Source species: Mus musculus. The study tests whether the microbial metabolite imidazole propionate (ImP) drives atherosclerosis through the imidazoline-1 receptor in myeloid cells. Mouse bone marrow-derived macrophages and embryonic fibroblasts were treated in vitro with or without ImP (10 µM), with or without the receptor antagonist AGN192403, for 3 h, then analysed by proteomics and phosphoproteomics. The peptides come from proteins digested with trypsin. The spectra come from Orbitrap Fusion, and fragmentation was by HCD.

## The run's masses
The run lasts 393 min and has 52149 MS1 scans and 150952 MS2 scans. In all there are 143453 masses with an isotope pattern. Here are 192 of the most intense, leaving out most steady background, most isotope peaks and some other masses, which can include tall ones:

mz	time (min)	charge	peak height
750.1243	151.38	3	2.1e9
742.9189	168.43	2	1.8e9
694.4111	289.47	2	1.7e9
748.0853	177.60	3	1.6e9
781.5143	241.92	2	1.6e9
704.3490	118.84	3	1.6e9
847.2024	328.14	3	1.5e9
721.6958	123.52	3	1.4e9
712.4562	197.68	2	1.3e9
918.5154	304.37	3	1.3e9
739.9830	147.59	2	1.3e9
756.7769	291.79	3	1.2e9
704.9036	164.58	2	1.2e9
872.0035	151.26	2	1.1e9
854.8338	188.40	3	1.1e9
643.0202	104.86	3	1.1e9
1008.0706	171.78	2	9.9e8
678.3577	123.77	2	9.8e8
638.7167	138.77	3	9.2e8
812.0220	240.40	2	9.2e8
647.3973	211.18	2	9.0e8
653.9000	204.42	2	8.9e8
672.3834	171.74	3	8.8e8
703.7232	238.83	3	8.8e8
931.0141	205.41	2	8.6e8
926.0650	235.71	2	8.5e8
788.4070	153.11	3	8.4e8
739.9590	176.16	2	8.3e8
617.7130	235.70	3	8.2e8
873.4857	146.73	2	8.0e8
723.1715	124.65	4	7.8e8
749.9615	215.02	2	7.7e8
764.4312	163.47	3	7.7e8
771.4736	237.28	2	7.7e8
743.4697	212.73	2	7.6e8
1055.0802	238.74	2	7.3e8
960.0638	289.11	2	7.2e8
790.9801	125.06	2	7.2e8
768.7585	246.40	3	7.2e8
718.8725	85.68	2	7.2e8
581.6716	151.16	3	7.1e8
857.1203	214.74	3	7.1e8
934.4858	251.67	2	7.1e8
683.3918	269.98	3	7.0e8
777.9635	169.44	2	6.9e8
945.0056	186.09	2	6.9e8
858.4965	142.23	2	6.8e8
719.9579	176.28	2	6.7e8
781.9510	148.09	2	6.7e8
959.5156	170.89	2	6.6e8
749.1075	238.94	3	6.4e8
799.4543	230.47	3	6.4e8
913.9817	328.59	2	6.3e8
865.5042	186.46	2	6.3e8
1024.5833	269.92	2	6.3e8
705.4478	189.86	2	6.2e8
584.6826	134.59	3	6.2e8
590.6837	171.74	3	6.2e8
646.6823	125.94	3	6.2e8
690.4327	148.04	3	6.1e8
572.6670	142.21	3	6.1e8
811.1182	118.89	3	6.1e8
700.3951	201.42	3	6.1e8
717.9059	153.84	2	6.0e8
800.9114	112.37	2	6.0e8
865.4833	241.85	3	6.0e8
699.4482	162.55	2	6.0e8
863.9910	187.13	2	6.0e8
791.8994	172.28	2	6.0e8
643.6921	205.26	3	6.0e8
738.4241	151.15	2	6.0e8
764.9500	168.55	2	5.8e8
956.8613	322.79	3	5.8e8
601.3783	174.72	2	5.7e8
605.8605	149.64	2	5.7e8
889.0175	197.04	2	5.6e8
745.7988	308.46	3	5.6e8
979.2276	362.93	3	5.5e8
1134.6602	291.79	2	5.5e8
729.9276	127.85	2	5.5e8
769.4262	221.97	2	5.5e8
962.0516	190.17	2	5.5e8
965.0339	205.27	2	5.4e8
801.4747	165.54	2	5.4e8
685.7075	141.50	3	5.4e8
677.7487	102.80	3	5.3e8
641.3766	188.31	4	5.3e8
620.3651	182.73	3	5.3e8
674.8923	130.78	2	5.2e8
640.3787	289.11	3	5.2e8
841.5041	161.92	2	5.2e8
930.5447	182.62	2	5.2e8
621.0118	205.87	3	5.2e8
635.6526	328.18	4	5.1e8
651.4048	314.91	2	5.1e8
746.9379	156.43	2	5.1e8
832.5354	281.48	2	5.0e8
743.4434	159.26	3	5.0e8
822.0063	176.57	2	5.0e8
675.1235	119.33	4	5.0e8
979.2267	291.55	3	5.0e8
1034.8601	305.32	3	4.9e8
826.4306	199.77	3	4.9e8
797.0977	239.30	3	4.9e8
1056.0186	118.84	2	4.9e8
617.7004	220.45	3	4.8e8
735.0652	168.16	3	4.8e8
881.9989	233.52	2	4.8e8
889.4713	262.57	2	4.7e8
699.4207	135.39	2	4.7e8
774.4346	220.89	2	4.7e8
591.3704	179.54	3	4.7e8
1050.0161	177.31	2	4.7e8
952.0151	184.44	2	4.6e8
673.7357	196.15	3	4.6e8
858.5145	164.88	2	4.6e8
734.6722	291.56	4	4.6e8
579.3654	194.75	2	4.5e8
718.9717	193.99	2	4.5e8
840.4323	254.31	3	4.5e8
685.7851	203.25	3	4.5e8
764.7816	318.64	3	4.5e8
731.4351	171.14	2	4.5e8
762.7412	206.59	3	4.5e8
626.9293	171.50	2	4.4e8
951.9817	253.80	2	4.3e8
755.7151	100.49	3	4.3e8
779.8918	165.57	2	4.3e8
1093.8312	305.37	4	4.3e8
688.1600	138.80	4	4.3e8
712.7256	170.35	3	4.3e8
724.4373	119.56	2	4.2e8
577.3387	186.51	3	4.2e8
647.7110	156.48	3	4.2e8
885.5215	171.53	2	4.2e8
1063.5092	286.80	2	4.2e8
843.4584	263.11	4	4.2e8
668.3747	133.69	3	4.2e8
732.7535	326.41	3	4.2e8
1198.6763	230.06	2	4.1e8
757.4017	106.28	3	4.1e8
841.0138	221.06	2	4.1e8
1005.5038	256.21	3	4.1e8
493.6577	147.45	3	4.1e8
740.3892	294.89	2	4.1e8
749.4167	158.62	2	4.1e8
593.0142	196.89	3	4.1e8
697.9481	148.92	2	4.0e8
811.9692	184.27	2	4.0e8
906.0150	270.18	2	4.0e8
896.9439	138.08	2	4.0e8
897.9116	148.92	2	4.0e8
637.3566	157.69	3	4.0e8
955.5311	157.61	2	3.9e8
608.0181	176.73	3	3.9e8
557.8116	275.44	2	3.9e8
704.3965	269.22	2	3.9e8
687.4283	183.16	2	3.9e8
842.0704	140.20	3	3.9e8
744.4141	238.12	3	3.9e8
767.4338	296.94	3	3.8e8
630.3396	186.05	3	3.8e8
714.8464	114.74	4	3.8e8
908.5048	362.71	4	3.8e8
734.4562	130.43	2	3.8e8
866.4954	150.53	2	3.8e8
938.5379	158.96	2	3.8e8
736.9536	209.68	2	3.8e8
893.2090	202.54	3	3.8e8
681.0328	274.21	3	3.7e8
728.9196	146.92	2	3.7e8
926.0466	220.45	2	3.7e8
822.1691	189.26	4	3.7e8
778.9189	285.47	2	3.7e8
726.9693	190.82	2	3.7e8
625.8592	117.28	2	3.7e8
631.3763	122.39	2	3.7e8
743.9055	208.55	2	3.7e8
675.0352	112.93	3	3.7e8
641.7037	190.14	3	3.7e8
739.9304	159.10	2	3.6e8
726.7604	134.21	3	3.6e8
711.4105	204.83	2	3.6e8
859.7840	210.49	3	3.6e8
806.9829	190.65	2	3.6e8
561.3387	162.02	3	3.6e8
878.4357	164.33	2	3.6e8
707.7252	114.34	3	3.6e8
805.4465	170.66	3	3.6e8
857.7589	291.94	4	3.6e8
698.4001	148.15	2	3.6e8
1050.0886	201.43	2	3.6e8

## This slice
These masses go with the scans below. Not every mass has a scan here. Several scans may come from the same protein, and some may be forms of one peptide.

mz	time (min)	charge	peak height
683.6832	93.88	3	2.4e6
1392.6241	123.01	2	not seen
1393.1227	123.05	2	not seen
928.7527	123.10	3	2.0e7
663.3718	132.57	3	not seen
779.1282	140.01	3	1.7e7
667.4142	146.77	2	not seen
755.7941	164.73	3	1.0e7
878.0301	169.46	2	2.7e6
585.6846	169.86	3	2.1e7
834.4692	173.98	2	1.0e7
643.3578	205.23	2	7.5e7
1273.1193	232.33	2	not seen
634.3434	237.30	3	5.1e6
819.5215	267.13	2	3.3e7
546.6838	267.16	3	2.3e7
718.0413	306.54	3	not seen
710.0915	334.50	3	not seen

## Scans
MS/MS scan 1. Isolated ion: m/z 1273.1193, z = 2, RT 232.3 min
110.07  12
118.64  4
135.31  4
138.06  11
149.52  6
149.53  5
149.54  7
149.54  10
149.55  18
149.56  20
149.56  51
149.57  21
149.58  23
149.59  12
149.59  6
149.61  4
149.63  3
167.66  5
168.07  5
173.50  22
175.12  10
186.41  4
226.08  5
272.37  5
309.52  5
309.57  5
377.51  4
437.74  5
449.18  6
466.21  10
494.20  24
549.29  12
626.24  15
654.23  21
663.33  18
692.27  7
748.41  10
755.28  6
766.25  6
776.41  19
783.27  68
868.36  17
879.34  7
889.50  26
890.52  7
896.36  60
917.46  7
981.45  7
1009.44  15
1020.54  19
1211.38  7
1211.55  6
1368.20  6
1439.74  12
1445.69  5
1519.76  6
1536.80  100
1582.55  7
Fragment annotation: imm H (110.07), y1 (175.12), a4 (466.21), b4 (494.20), a5 (626.24), b5 (654.23), a6 (755.28), b6-NH3 (766.25), b6 (783.27), a7 (868.36), b7-NH3 (879.34), b7 (896.36), y10 (917.46), a8 (981.45), b8 (1009.44), y16 (1439.74), y17-NH3 (1519.76), y17 (1536.80)
Proposed sequence: [+42.0106]-AENHC[+57.0215]ELLPPAPSGLGAGLGGGLC[+57.0215]R (high, 90%)
Source protein: BTB/POZ domain-containing protein KCTD5 (Kctd5, Q8VC57)

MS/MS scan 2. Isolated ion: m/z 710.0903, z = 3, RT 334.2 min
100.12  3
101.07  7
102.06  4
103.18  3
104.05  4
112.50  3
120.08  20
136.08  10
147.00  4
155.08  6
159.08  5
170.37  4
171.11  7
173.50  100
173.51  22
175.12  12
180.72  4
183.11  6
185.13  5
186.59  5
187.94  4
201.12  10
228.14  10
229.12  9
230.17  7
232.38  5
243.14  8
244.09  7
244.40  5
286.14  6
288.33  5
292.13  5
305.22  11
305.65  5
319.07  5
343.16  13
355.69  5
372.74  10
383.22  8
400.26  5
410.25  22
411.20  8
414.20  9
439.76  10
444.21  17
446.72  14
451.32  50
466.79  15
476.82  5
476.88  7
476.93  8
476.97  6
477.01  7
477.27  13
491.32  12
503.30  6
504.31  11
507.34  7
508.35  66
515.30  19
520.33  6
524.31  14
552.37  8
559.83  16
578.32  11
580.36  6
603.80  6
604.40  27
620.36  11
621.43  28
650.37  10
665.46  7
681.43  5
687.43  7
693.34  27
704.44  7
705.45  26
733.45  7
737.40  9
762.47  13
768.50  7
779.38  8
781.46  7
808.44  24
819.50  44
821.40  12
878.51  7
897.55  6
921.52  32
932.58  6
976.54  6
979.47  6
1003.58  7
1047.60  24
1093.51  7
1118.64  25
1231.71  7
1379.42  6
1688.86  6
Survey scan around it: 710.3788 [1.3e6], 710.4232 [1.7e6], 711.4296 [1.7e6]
Fragment annotation: imm E (102.06), imm F (120.08), internal GGL (228.14), internal GLD (286.14), whole tag (305.22), internal GGLD (343.16), y1 (451.32), b2 (491.32), y2 (508.35), b3 (604.40), y3 (621.43), b4 (705.45), b5 (762.47), y4 (768.50), b6 (819.50), y5 (897.55), b7 (932.58), b8 (1047.60), b9 (1118.64)
Proposed sequence: [+304.2071]-SVLTGGLDALEFIGK[+304.2071] (very high, 99%)
Source protein: Protein Noxp20 (Fam114a1, Q9D281)
Probably mixed in: [+304.2071]-GDTDQASNILASFGLSAR (3+), giving y1 (175.12), b2 (477.27), y5 (503.30), y6 (650.37), b4 (693.34), y7 (737.40), y8 (808.44), b5 (821.40), y9 (921.52), b7 (979.47)

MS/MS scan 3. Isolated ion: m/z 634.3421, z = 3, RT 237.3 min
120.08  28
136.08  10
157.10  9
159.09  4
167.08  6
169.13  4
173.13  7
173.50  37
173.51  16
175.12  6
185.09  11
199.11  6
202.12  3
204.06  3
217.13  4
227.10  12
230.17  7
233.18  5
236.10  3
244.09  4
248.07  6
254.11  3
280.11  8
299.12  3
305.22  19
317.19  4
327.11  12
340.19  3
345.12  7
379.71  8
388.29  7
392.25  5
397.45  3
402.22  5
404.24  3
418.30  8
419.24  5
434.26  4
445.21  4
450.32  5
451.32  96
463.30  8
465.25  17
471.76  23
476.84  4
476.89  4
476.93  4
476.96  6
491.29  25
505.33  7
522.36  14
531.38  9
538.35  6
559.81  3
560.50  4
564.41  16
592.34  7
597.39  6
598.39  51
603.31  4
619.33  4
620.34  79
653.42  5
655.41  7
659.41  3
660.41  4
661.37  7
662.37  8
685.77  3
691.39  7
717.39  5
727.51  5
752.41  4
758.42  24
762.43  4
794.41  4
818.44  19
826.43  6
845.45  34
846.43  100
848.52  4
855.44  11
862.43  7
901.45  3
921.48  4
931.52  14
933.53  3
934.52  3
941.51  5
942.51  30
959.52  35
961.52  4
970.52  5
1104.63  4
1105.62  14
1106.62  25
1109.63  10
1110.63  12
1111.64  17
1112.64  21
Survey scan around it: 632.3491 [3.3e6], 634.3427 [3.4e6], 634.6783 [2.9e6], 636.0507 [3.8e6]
Fragment annotation: imm F (120.08), internal PS-CO (157.10), imm W (159.09), internal PS-H2O (167.08), internal PS (185.09), internal EP-CO (199.11), internal EP (227.10), internal SC[+57.0215] (248.07), whole tag (305.22), internal PSC[+57.0215]-H2O (327.11), internal PEL (340.19), internal PSC[+57.0215] (345.12), y3^2 (379.71), y1 (451.32), a1 (463.30), y5^2 (471.76), b1 (491.29), a2 (592.34), y2 (598.39), b2 (620.34), b3 (717.39), y3 (758.42), a4 (818.44), y4 (845.45), b4 (846.43), a5 (931.52), b5-H2O (941.51), y5 (942.51), b5 (959.52)
Proposed sequence: [+304.2071]-WEPELPSC[+57.0215]FK[+304.2071] (very high, 99%)
Source protein: Complement component receptor 1-like protein (Cr1l, Q64735)

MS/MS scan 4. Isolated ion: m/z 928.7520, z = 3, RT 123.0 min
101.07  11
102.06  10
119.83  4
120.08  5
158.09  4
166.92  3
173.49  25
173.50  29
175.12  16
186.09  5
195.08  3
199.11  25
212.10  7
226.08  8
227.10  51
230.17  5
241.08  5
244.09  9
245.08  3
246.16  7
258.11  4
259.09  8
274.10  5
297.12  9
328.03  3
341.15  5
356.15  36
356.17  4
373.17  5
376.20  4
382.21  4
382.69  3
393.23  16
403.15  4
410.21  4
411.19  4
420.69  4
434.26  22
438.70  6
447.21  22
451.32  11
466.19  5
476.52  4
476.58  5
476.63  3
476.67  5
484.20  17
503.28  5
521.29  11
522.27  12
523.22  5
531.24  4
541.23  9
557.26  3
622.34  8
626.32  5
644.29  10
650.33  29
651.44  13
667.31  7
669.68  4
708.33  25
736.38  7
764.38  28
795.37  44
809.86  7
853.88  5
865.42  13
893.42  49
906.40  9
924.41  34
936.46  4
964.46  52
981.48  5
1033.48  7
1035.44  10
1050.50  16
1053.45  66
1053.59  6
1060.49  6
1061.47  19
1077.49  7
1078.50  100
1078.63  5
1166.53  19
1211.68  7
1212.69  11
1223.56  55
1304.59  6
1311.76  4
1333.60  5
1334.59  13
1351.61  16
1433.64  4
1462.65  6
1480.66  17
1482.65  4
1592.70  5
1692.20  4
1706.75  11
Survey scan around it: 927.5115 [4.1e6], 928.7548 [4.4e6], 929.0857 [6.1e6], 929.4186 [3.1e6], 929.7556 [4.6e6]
Fragment annotation: imm Q (101.07), imm E (102.06), imm F (120.08), y1-NH3 (158.09), y1 (175.12), internal AN (186.09), internal PE-CO (199.11), internal NP (212.10), internal EN-H2O (226.08), internal PE (227.10), internal EE-H2O (241.08), internal EN (244.09), y2 (246.16), internal EQ (258.11), internal EE (259.09), internal ESG (274.10), internal NPE (341.15), internal PEE (356.15), y3-NH3 (376.20), y3 (393.23), internal EESG (403.15), b1 (434.26), internal PEEQ (484.20), b2-H2O (503.28), b2 (521.29), y4 (522.27), internal PEEQG (541.23), a3 (622.34), b3 (650.33), y12-H2O^2 (667.31), y6 (708.33), a4 (736.38), b4 (764.38), y7 (795.37), y15^2 (853.88), a5 (865.42), b5 (893.42), y8-H2O (906.40), y8 (924.41), a6 (936.46), b6 (964.46), y9-H2O (1035.44), a7 (1050.50), y9 (1053.45), b7-H2O (1060.49), b7-NH3 (1061.47), b7 (1078.50), y10 (1166.53), y11 (1223.56), b9 (1304.59), y12-H2O (1333.60), y12-NH3 (1334.59), y12 (1351.61), b10 (1433.64), y13-H2O (1462.65), y13 (1480.66), y15 (1706.75)
Proposed sequence: [+304.2071]-ESENEANPEEQGLEESGEEFAR (very high, 99%)
Source protein: Protein Noxp20 (Fam114a1, Q9D281)

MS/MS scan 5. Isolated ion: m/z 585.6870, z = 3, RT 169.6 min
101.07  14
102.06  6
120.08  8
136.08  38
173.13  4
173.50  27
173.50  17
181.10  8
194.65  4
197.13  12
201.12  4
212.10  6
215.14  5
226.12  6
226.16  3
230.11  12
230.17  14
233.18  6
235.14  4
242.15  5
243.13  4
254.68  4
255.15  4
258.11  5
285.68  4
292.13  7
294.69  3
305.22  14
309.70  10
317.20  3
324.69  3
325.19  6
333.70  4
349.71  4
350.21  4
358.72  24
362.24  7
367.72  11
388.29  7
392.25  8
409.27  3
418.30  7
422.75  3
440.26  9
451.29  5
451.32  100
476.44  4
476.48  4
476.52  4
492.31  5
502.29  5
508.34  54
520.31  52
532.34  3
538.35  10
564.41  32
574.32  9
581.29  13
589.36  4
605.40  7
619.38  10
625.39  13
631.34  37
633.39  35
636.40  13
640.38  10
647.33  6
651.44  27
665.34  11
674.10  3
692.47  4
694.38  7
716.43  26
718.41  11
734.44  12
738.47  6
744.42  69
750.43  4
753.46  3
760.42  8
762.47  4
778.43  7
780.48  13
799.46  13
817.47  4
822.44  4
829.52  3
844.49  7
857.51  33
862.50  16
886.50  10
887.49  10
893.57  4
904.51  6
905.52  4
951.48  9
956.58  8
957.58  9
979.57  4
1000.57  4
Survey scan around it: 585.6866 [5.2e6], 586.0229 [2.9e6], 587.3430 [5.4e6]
Fragment annotation: imm Q (101.07), imm E (102.06), y1^2 (226.16), whole tag (305.22), b1 (392.25), y1 (451.32), a2 (492.31), b2-H2O (502.29), b2 (520.31), y2 (564.41), a3 (605.40), b3 (633.39), y3 (651.44), b4-H2O (716.43), b4 (734.44), y4-H2O (762.47), y4 (780.48), b5-H2O (844.49), b5 (862.50), y5 (893.57)
Proposed sequence: [+304.2071]-SQITQLESLK[+304.2071] (very high, 99%)
Source protein: Centrosomal protein of 55 kDa (Cep55, Q8BT07)

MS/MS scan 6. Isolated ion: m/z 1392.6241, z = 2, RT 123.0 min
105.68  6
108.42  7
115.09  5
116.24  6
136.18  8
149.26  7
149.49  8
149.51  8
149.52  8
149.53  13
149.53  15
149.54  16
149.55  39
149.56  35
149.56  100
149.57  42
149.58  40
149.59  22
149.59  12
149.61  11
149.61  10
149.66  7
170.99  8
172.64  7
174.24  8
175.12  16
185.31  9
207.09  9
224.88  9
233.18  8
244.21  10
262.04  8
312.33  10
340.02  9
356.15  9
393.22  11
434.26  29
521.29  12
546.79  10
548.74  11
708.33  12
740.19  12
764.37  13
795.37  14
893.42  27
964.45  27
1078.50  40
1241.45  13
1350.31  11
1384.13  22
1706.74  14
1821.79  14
The same neutral mass as scan 4, in a different charge state and at about the same time. The peaks in common include scan 4's b5, b6, b7, y1, y3, y6, y7 and y15.
Fragment annotation: y1 (175.12), internal PEE (356.15), y3 (393.22), b1 (434.26), b2 (521.29), y6 (708.33), b4 (764.37), y7 (795.37), b5 (893.42), b6 (964.45), b7 (1078.50), y15 (1706.74)
Proposed sequence: [+304.2071]-ESENEANPEEQGLEESGEEFAR (high, 90%)
Source protein: Protein Noxp20 (Fam114a1, Q9D281)

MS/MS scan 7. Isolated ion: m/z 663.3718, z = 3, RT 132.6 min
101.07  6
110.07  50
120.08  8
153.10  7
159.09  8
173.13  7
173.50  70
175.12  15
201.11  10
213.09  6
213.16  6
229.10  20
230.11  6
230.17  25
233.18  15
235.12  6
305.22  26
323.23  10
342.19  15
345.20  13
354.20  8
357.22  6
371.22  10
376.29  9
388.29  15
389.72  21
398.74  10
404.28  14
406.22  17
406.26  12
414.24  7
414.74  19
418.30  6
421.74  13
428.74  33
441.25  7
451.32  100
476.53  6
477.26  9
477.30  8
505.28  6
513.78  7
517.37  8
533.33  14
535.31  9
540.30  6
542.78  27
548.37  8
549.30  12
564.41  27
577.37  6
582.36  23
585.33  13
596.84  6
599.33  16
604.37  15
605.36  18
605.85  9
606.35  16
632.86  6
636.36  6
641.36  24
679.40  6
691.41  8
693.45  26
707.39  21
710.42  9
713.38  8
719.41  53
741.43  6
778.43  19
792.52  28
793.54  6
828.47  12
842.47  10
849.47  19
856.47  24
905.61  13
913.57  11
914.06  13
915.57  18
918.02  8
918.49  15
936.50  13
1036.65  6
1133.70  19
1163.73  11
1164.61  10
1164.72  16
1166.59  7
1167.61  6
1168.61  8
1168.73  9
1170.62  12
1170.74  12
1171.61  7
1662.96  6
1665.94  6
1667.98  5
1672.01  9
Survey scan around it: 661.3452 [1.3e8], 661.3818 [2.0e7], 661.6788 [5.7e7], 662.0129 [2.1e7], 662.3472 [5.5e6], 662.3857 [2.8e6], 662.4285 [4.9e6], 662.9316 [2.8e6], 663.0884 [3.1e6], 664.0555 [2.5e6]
Fragment annotation: imm Q (101.07), internal AAS (230.11), whole tag (305.22), b1 (406.26), y1 (451.32), b2 (535.31), y2 (582.36), y8-H2O^2 (596.84), y8^2 (605.85), y9-NH3^2 (632.86), b3 (636.36), y9^2 (641.36), a4 (679.40), b4 (707.39), y3 (710.42), b5 (778.43), b6 (849.47), b7-H2O (918.49), b7 (936.50)
Proposed sequence: [+304.2071]-TETAAASLTQQMK[+304.2071] (very high, 99%)
Source protein: Centrosomal protein of 55 kDa (Cep55, Q8BT07)

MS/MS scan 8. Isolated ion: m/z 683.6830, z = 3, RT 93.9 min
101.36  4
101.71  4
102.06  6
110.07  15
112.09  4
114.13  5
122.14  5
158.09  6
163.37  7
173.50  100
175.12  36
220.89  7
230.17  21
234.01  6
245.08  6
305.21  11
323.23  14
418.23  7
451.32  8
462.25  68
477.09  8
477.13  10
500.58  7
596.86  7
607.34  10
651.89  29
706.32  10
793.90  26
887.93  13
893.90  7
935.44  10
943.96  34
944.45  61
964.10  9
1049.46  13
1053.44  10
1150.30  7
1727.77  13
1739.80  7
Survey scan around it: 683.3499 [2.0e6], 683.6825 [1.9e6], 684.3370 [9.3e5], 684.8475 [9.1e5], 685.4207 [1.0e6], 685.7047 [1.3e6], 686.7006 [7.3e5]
Fragment annotation: imm E (102.06), imm R-NH3 (112.09), y1-NH3 (158.09), y1 (175.12), whole tag (305.21), y4 (462.25), b5^2 (607.34), y6 (706.32), b8^2 (793.90), b10^2 (887.93), y9 (1053.44)
Proposed sequence: [+304.2071]-K[+304.2071]EESMEEDMGVR as its M+1 isotope (very high, 99%)
Source protein: MORC family CW-type zinc finger protein 3 (Morc3, F7BJB9)

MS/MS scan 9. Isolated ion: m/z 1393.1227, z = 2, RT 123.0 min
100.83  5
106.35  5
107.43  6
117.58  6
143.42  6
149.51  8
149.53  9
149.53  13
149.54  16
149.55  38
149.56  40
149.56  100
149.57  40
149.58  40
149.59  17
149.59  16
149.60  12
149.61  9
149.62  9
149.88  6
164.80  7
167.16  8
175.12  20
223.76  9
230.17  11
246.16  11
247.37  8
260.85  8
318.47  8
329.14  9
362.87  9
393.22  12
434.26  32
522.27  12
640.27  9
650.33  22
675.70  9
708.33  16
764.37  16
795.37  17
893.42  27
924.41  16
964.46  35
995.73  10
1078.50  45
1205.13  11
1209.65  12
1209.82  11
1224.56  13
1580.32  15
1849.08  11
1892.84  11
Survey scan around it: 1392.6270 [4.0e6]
Fragment annotation: y1 (175.12), y2 (246.16), y3 (393.22), b1 (434.26), y4 (522.27), b3 (650.33), y6 (708.33), b4 (764.37), y7 (795.37), b5 (893.42), y8 (924.41), b6 (964.46), b7 (1078.50)
Proposed sequence: [+304.2071]-ESENEANPEEQGLEESGEEFAR as its M+1 isotope (moderate, 80%); [+304.2071]-ESENEANPEEQ[+0.9840]GLEESGEEFAR (very low, 15%)
Either deamidation, or the instrument picked a heavier isotope.
Source protein: Protein Noxp20 (Fam114a1, Q9D281)

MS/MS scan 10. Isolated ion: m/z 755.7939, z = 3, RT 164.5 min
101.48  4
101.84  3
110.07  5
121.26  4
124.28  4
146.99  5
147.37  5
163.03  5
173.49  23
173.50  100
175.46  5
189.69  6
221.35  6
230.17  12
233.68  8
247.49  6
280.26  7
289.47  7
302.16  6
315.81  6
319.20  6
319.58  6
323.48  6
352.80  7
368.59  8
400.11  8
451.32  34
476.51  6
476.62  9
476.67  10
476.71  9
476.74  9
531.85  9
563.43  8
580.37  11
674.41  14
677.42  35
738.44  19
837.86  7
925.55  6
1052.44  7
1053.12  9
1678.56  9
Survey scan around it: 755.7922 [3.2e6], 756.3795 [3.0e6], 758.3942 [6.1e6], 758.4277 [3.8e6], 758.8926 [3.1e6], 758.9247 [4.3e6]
Fragment annotation: y1 (451.32), b4^2 (531.85), y2 (580.37), b7^2 (674.41), y3 (677.42), b8^2 (738.44)
Proposed sequence: [+304.2071]-K[+304.2071]LPDGIDQLPEK[+304.2071] (very high, 99%)
Source protein: MORC family CW-type zinc finger protein 3 (Morc3, F7BJB9)

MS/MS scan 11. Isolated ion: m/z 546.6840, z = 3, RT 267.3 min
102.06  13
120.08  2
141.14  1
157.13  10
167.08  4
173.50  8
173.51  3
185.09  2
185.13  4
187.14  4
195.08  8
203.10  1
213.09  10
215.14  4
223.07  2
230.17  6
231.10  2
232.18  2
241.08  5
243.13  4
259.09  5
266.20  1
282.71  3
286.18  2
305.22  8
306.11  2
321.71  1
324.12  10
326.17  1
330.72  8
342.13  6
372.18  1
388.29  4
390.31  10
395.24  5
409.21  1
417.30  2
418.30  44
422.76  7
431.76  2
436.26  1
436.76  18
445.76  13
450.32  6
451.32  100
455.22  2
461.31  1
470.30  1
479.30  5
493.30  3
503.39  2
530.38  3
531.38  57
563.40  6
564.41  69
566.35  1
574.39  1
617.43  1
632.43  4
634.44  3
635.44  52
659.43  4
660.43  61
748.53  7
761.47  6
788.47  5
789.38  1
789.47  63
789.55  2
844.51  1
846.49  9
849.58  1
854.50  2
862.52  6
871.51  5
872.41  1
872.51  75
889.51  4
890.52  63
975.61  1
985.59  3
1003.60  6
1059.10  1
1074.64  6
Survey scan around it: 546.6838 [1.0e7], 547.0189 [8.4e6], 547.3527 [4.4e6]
Fragment annotation: imm E (102.06), internal LA-CO (157.13), internal LA (185.13), internal TL-CO (187.14), internal ET-CO (203.10), internal ET-H2O (213.09), internal TL (215.14), internal ET (231.10), internal EE-H2O (241.08), internal IE (243.13), internal EE (259.09), y2^2 (282.71), internal TLA (286.18), whole tag (305.22), internal IEE (372.18), a1 (390.31), b1 (418.30), y1 (451.32), a2 (503.39), b2 (531.38), y2 (564.41), y3-H2O (617.43), a3 (632.43), y3 (635.44), b3 (660.43), y4 (748.53), a4 (761.47), b4 (789.47), y5 (849.58), a5 (862.52), b5-H2O (872.51), b5 (890.52), a6 (975.61), b6-H2O (985.59), b6 (1003.60), b7 (1074.64)
Proposed sequence: [+304.2071]-IIEETLALK[+304.2071] (very high, 99%)
Source protein: Actin-related protein 2/3 complex subunit 2 (Arpc2, Q9CVB6)

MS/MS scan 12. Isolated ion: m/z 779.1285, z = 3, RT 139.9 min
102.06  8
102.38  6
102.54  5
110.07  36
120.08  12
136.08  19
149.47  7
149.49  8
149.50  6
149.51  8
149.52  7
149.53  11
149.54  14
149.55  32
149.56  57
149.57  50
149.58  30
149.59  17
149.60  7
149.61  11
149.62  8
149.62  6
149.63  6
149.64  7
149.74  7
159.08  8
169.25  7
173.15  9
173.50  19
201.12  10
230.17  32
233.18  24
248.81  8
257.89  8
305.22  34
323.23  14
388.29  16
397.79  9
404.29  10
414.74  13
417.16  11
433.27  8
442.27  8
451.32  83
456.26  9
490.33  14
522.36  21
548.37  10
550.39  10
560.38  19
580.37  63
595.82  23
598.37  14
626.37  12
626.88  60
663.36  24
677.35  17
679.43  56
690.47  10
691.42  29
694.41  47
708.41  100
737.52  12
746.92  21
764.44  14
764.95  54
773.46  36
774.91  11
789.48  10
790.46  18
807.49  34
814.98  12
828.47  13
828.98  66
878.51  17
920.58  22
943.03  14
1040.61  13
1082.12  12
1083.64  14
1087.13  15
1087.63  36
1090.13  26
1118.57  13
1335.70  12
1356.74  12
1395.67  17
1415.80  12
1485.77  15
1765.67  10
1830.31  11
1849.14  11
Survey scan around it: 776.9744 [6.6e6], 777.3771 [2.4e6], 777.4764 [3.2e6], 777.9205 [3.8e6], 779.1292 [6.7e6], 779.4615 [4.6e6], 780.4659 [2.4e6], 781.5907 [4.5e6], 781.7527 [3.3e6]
Fragment annotation: imm E (102.06), imm Y (136.08), whole tag (305.22), y1 (451.32), b3^2 (490.33), y2 (580.37), b5^2 (598.37), b6^2 (626.88), y3 (679.43), b7^2 (708.41), b1 (737.52), b8^2 (764.95), precursor-NH3^3 (773.46), y4-H2O (789.48), y4-NH3 (790.46), y4 (807.49), b9^2 (828.98), b10^2 (878.51), y5 (920.58), b11^2 (943.03), y6 (1083.64), y9 (1356.74), b7 (1415.80), y10 (1485.77)
Proposed sequence: [+304.2071]-K[+304.2071]IESEGYLQVEK[+304.2071] (very high, 99%)
Source protein: Centrosomal protein of 55 kDa (Cep55, Q8BT07)

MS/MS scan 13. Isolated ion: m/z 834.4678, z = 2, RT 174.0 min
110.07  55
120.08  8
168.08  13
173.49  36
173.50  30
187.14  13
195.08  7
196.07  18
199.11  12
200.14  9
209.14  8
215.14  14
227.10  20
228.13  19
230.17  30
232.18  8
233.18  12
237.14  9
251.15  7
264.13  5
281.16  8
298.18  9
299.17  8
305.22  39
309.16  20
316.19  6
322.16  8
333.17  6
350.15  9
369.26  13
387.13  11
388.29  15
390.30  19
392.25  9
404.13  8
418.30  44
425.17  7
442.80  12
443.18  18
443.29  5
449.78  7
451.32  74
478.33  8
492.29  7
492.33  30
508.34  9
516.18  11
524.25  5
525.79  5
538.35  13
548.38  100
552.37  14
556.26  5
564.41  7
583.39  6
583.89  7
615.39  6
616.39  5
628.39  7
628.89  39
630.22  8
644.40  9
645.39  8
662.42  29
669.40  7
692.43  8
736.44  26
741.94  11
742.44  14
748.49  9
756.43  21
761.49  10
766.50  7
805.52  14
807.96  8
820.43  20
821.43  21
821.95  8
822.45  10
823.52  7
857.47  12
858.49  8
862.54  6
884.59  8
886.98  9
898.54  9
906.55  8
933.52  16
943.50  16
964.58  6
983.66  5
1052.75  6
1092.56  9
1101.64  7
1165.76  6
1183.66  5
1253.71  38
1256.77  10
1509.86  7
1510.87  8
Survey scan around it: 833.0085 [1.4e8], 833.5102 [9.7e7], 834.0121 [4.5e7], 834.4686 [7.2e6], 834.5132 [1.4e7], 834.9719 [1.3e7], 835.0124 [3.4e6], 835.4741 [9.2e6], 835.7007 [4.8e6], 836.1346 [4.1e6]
Fragment annotation: no assignments
Proposed sequence: unidentified

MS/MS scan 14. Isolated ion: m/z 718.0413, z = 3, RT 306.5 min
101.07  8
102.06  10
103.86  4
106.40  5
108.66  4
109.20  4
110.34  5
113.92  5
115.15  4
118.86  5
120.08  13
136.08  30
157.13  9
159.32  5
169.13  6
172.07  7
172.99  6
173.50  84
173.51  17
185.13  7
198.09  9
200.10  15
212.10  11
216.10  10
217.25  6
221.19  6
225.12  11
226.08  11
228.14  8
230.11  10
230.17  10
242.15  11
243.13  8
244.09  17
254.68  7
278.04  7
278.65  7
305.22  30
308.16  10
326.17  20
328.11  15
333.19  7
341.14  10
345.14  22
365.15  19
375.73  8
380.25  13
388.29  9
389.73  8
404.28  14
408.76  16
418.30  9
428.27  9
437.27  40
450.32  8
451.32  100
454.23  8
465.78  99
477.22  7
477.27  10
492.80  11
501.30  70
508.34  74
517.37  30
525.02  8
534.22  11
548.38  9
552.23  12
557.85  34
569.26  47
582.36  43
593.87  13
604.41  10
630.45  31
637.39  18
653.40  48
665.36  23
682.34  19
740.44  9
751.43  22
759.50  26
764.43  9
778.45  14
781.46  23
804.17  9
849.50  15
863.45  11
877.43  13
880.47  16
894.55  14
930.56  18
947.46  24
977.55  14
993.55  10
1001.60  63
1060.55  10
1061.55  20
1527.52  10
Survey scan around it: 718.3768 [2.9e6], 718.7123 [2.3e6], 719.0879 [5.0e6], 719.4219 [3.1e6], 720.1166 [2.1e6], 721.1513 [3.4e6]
Fragment annotation: no assignments
Proposed sequence: no confident match

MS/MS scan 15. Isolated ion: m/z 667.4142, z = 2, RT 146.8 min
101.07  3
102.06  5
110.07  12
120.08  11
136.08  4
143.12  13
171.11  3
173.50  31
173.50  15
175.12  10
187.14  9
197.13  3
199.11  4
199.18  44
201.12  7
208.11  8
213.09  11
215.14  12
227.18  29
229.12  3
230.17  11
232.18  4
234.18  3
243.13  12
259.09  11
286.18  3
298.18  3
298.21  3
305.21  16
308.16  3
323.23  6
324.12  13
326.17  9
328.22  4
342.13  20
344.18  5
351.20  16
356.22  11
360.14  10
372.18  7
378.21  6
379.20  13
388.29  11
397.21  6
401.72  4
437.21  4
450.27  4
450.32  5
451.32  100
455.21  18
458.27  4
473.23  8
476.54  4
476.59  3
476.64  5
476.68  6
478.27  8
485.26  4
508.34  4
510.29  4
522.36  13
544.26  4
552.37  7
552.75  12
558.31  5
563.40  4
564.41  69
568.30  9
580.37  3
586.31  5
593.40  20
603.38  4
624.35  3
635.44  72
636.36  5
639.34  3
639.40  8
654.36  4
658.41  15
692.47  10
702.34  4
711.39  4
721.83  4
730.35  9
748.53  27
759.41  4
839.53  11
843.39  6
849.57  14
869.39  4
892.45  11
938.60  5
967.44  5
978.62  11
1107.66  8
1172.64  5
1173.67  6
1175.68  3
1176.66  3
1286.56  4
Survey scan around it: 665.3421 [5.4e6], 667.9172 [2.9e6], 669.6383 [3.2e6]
Compared with scan 11, this peptide measures about 304.22 Da lighter. Shared peaks include that scan's y1, y2, y3, y4 and y5. Moved by the same mass: that scan's b2 to 227.18, b3 to 356.22, b4 to 485.26, b5 to 586.31.
Fragment annotation: imm E (102.06), internal TL-CO (187.14), internal TL-H2O (197.13), a2 (199.18), internal TL (215.14), b2 (227.18), internal IE (243.13), internal EE (259.09), internal TLA (286.18), internal LAL (298.21), whole tag (305.21), internal ETL-H2O (326.17), a3 (328.22), internal EET-H2O (342.13), internal ETL (344.18), b3 (356.22), internal EET (360.14), internal IEE (372.18), y1 (451.32), internal IEET (473.23), b4 (485.26), a5 (558.31), y2 (564.41), b5-H2O (568.30), b5 (586.31), y3 (635.44), precursor-H2O^2 (658.41), y4 (748.53), y5 (849.57), y6 (978.62), y7 (1107.66)
Proposed sequence: IIEETLALK[+304.2071] (very high, 99%)
Source protein: Actin-related protein 2/3 complex subunit 2 (Arpc2, Q9CVB6)

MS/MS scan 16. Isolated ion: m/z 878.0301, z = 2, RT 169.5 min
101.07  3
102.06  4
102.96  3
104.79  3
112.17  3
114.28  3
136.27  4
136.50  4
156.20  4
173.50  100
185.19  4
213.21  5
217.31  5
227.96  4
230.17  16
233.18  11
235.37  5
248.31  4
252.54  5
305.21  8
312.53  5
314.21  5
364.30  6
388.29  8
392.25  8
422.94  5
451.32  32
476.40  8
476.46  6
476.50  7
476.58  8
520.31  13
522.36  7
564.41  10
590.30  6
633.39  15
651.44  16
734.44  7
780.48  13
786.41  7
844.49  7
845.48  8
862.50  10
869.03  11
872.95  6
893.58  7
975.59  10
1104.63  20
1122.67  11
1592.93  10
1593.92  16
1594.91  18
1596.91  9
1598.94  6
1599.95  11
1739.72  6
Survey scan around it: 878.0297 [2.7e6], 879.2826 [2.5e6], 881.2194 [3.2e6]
Same neutral mass as scan 5, at another charge and at about the same time. The peaks in common include that scan's b3, b4, b5, y1, y2, y3, y4 and y5.
Fragment annotation: imm Q (101.07), imm E (102.06), whole tag (305.21), b1 (392.25), y1 (451.32), b2 (520.31), y2 (564.41), b3 (633.39), y3 (651.44), b4 (734.44), y4 (780.48), b5-H2O (844.49), b5-NH3 (845.48), b5 (862.50), precursor-H2O^2 (869.03), y5 (893.58), b6 (975.59), b7 (1104.63), y7 (1122.67)
Proposed sequence: [+304.2071]-SQITQLESLK[+304.2071] (very high, 99%)
Source protein: Centrosomal protein of 55 kDa (Cep55, Q8BT07)

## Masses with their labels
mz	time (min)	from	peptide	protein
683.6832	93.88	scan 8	[+304.2071]-K[+304.2071]EESMEEDMGVR as its M+1 isotope	Morc3
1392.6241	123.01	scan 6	[+304.2071]-ESENEANPEEQGLEESGEEFAR	Fam114a1
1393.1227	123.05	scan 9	[+304.2071]-ESENEANPEEQGLEESGEEFAR as its M+1 isotope (uncertain)	Fam114a1
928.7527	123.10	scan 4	[+304.2071]-ESENEANPEEQGLEESGEEFAR	Fam114a1
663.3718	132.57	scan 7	[+304.2071]-TETAAASLTQQMK[+304.2071]	Cep55
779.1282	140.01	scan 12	[+304.2071]-K[+304.2071]IESEGYLQVEK[+304.2071]	Cep55
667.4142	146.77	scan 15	IIEETLALK[+304.2071]	Arpc2
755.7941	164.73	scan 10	[+304.2071]-K[+304.2071]LPDGIDQLPEK[+304.2071]	Morc3
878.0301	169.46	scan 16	[+304.2071]-SQITQLESLK[+304.2071]	Cep55
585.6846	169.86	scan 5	[+304.2071]-SQITQLESLK[+304.2071]	Cep55
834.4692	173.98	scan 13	unknown	-
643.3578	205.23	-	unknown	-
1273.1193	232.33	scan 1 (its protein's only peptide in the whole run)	[+42.0106]-AENHC[+57.0215]ELLPPAPSGLGAGLGGGLC[+57.0215]R	Kctd5 (rests on one peptide)
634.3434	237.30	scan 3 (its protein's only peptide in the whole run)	[+304.2071]-WEPELPSC[+57.0215]FK[+304.2071]	Cr1l (rests on one peptide)
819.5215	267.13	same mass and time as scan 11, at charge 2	[+304.2071]-IIEETLALK[+304.2071]	Arpc2
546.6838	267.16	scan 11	[+304.2071]-IIEETLALK[+304.2071]	Arpc2
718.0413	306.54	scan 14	unknown	-
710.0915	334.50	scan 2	[+304.2071]-SVLTGGLDALEFIGK[+304.2071]	Fam114a1

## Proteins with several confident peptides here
- Scans 2, 4, 6 and 9: 2 peptides of Protein Noxp20 (Fam114a1, Q9D281). These scans cover residues 223-237 and 347-368 of its 569 residues.
- Scans 5, 7, 12 and 16: 3 peptides of Centrosomal protein of 55 kDa (Cep55, Q8BT07). These scans cover residues 209-233 and 388-397 of its 462 residues.
- Scans 8 and 10: 2 peptides of MORC family CW-type zinc finger protein 3 (Morc3, F7BJB9). These scans cover residues 421-432 and 658-669 of its 942 residues.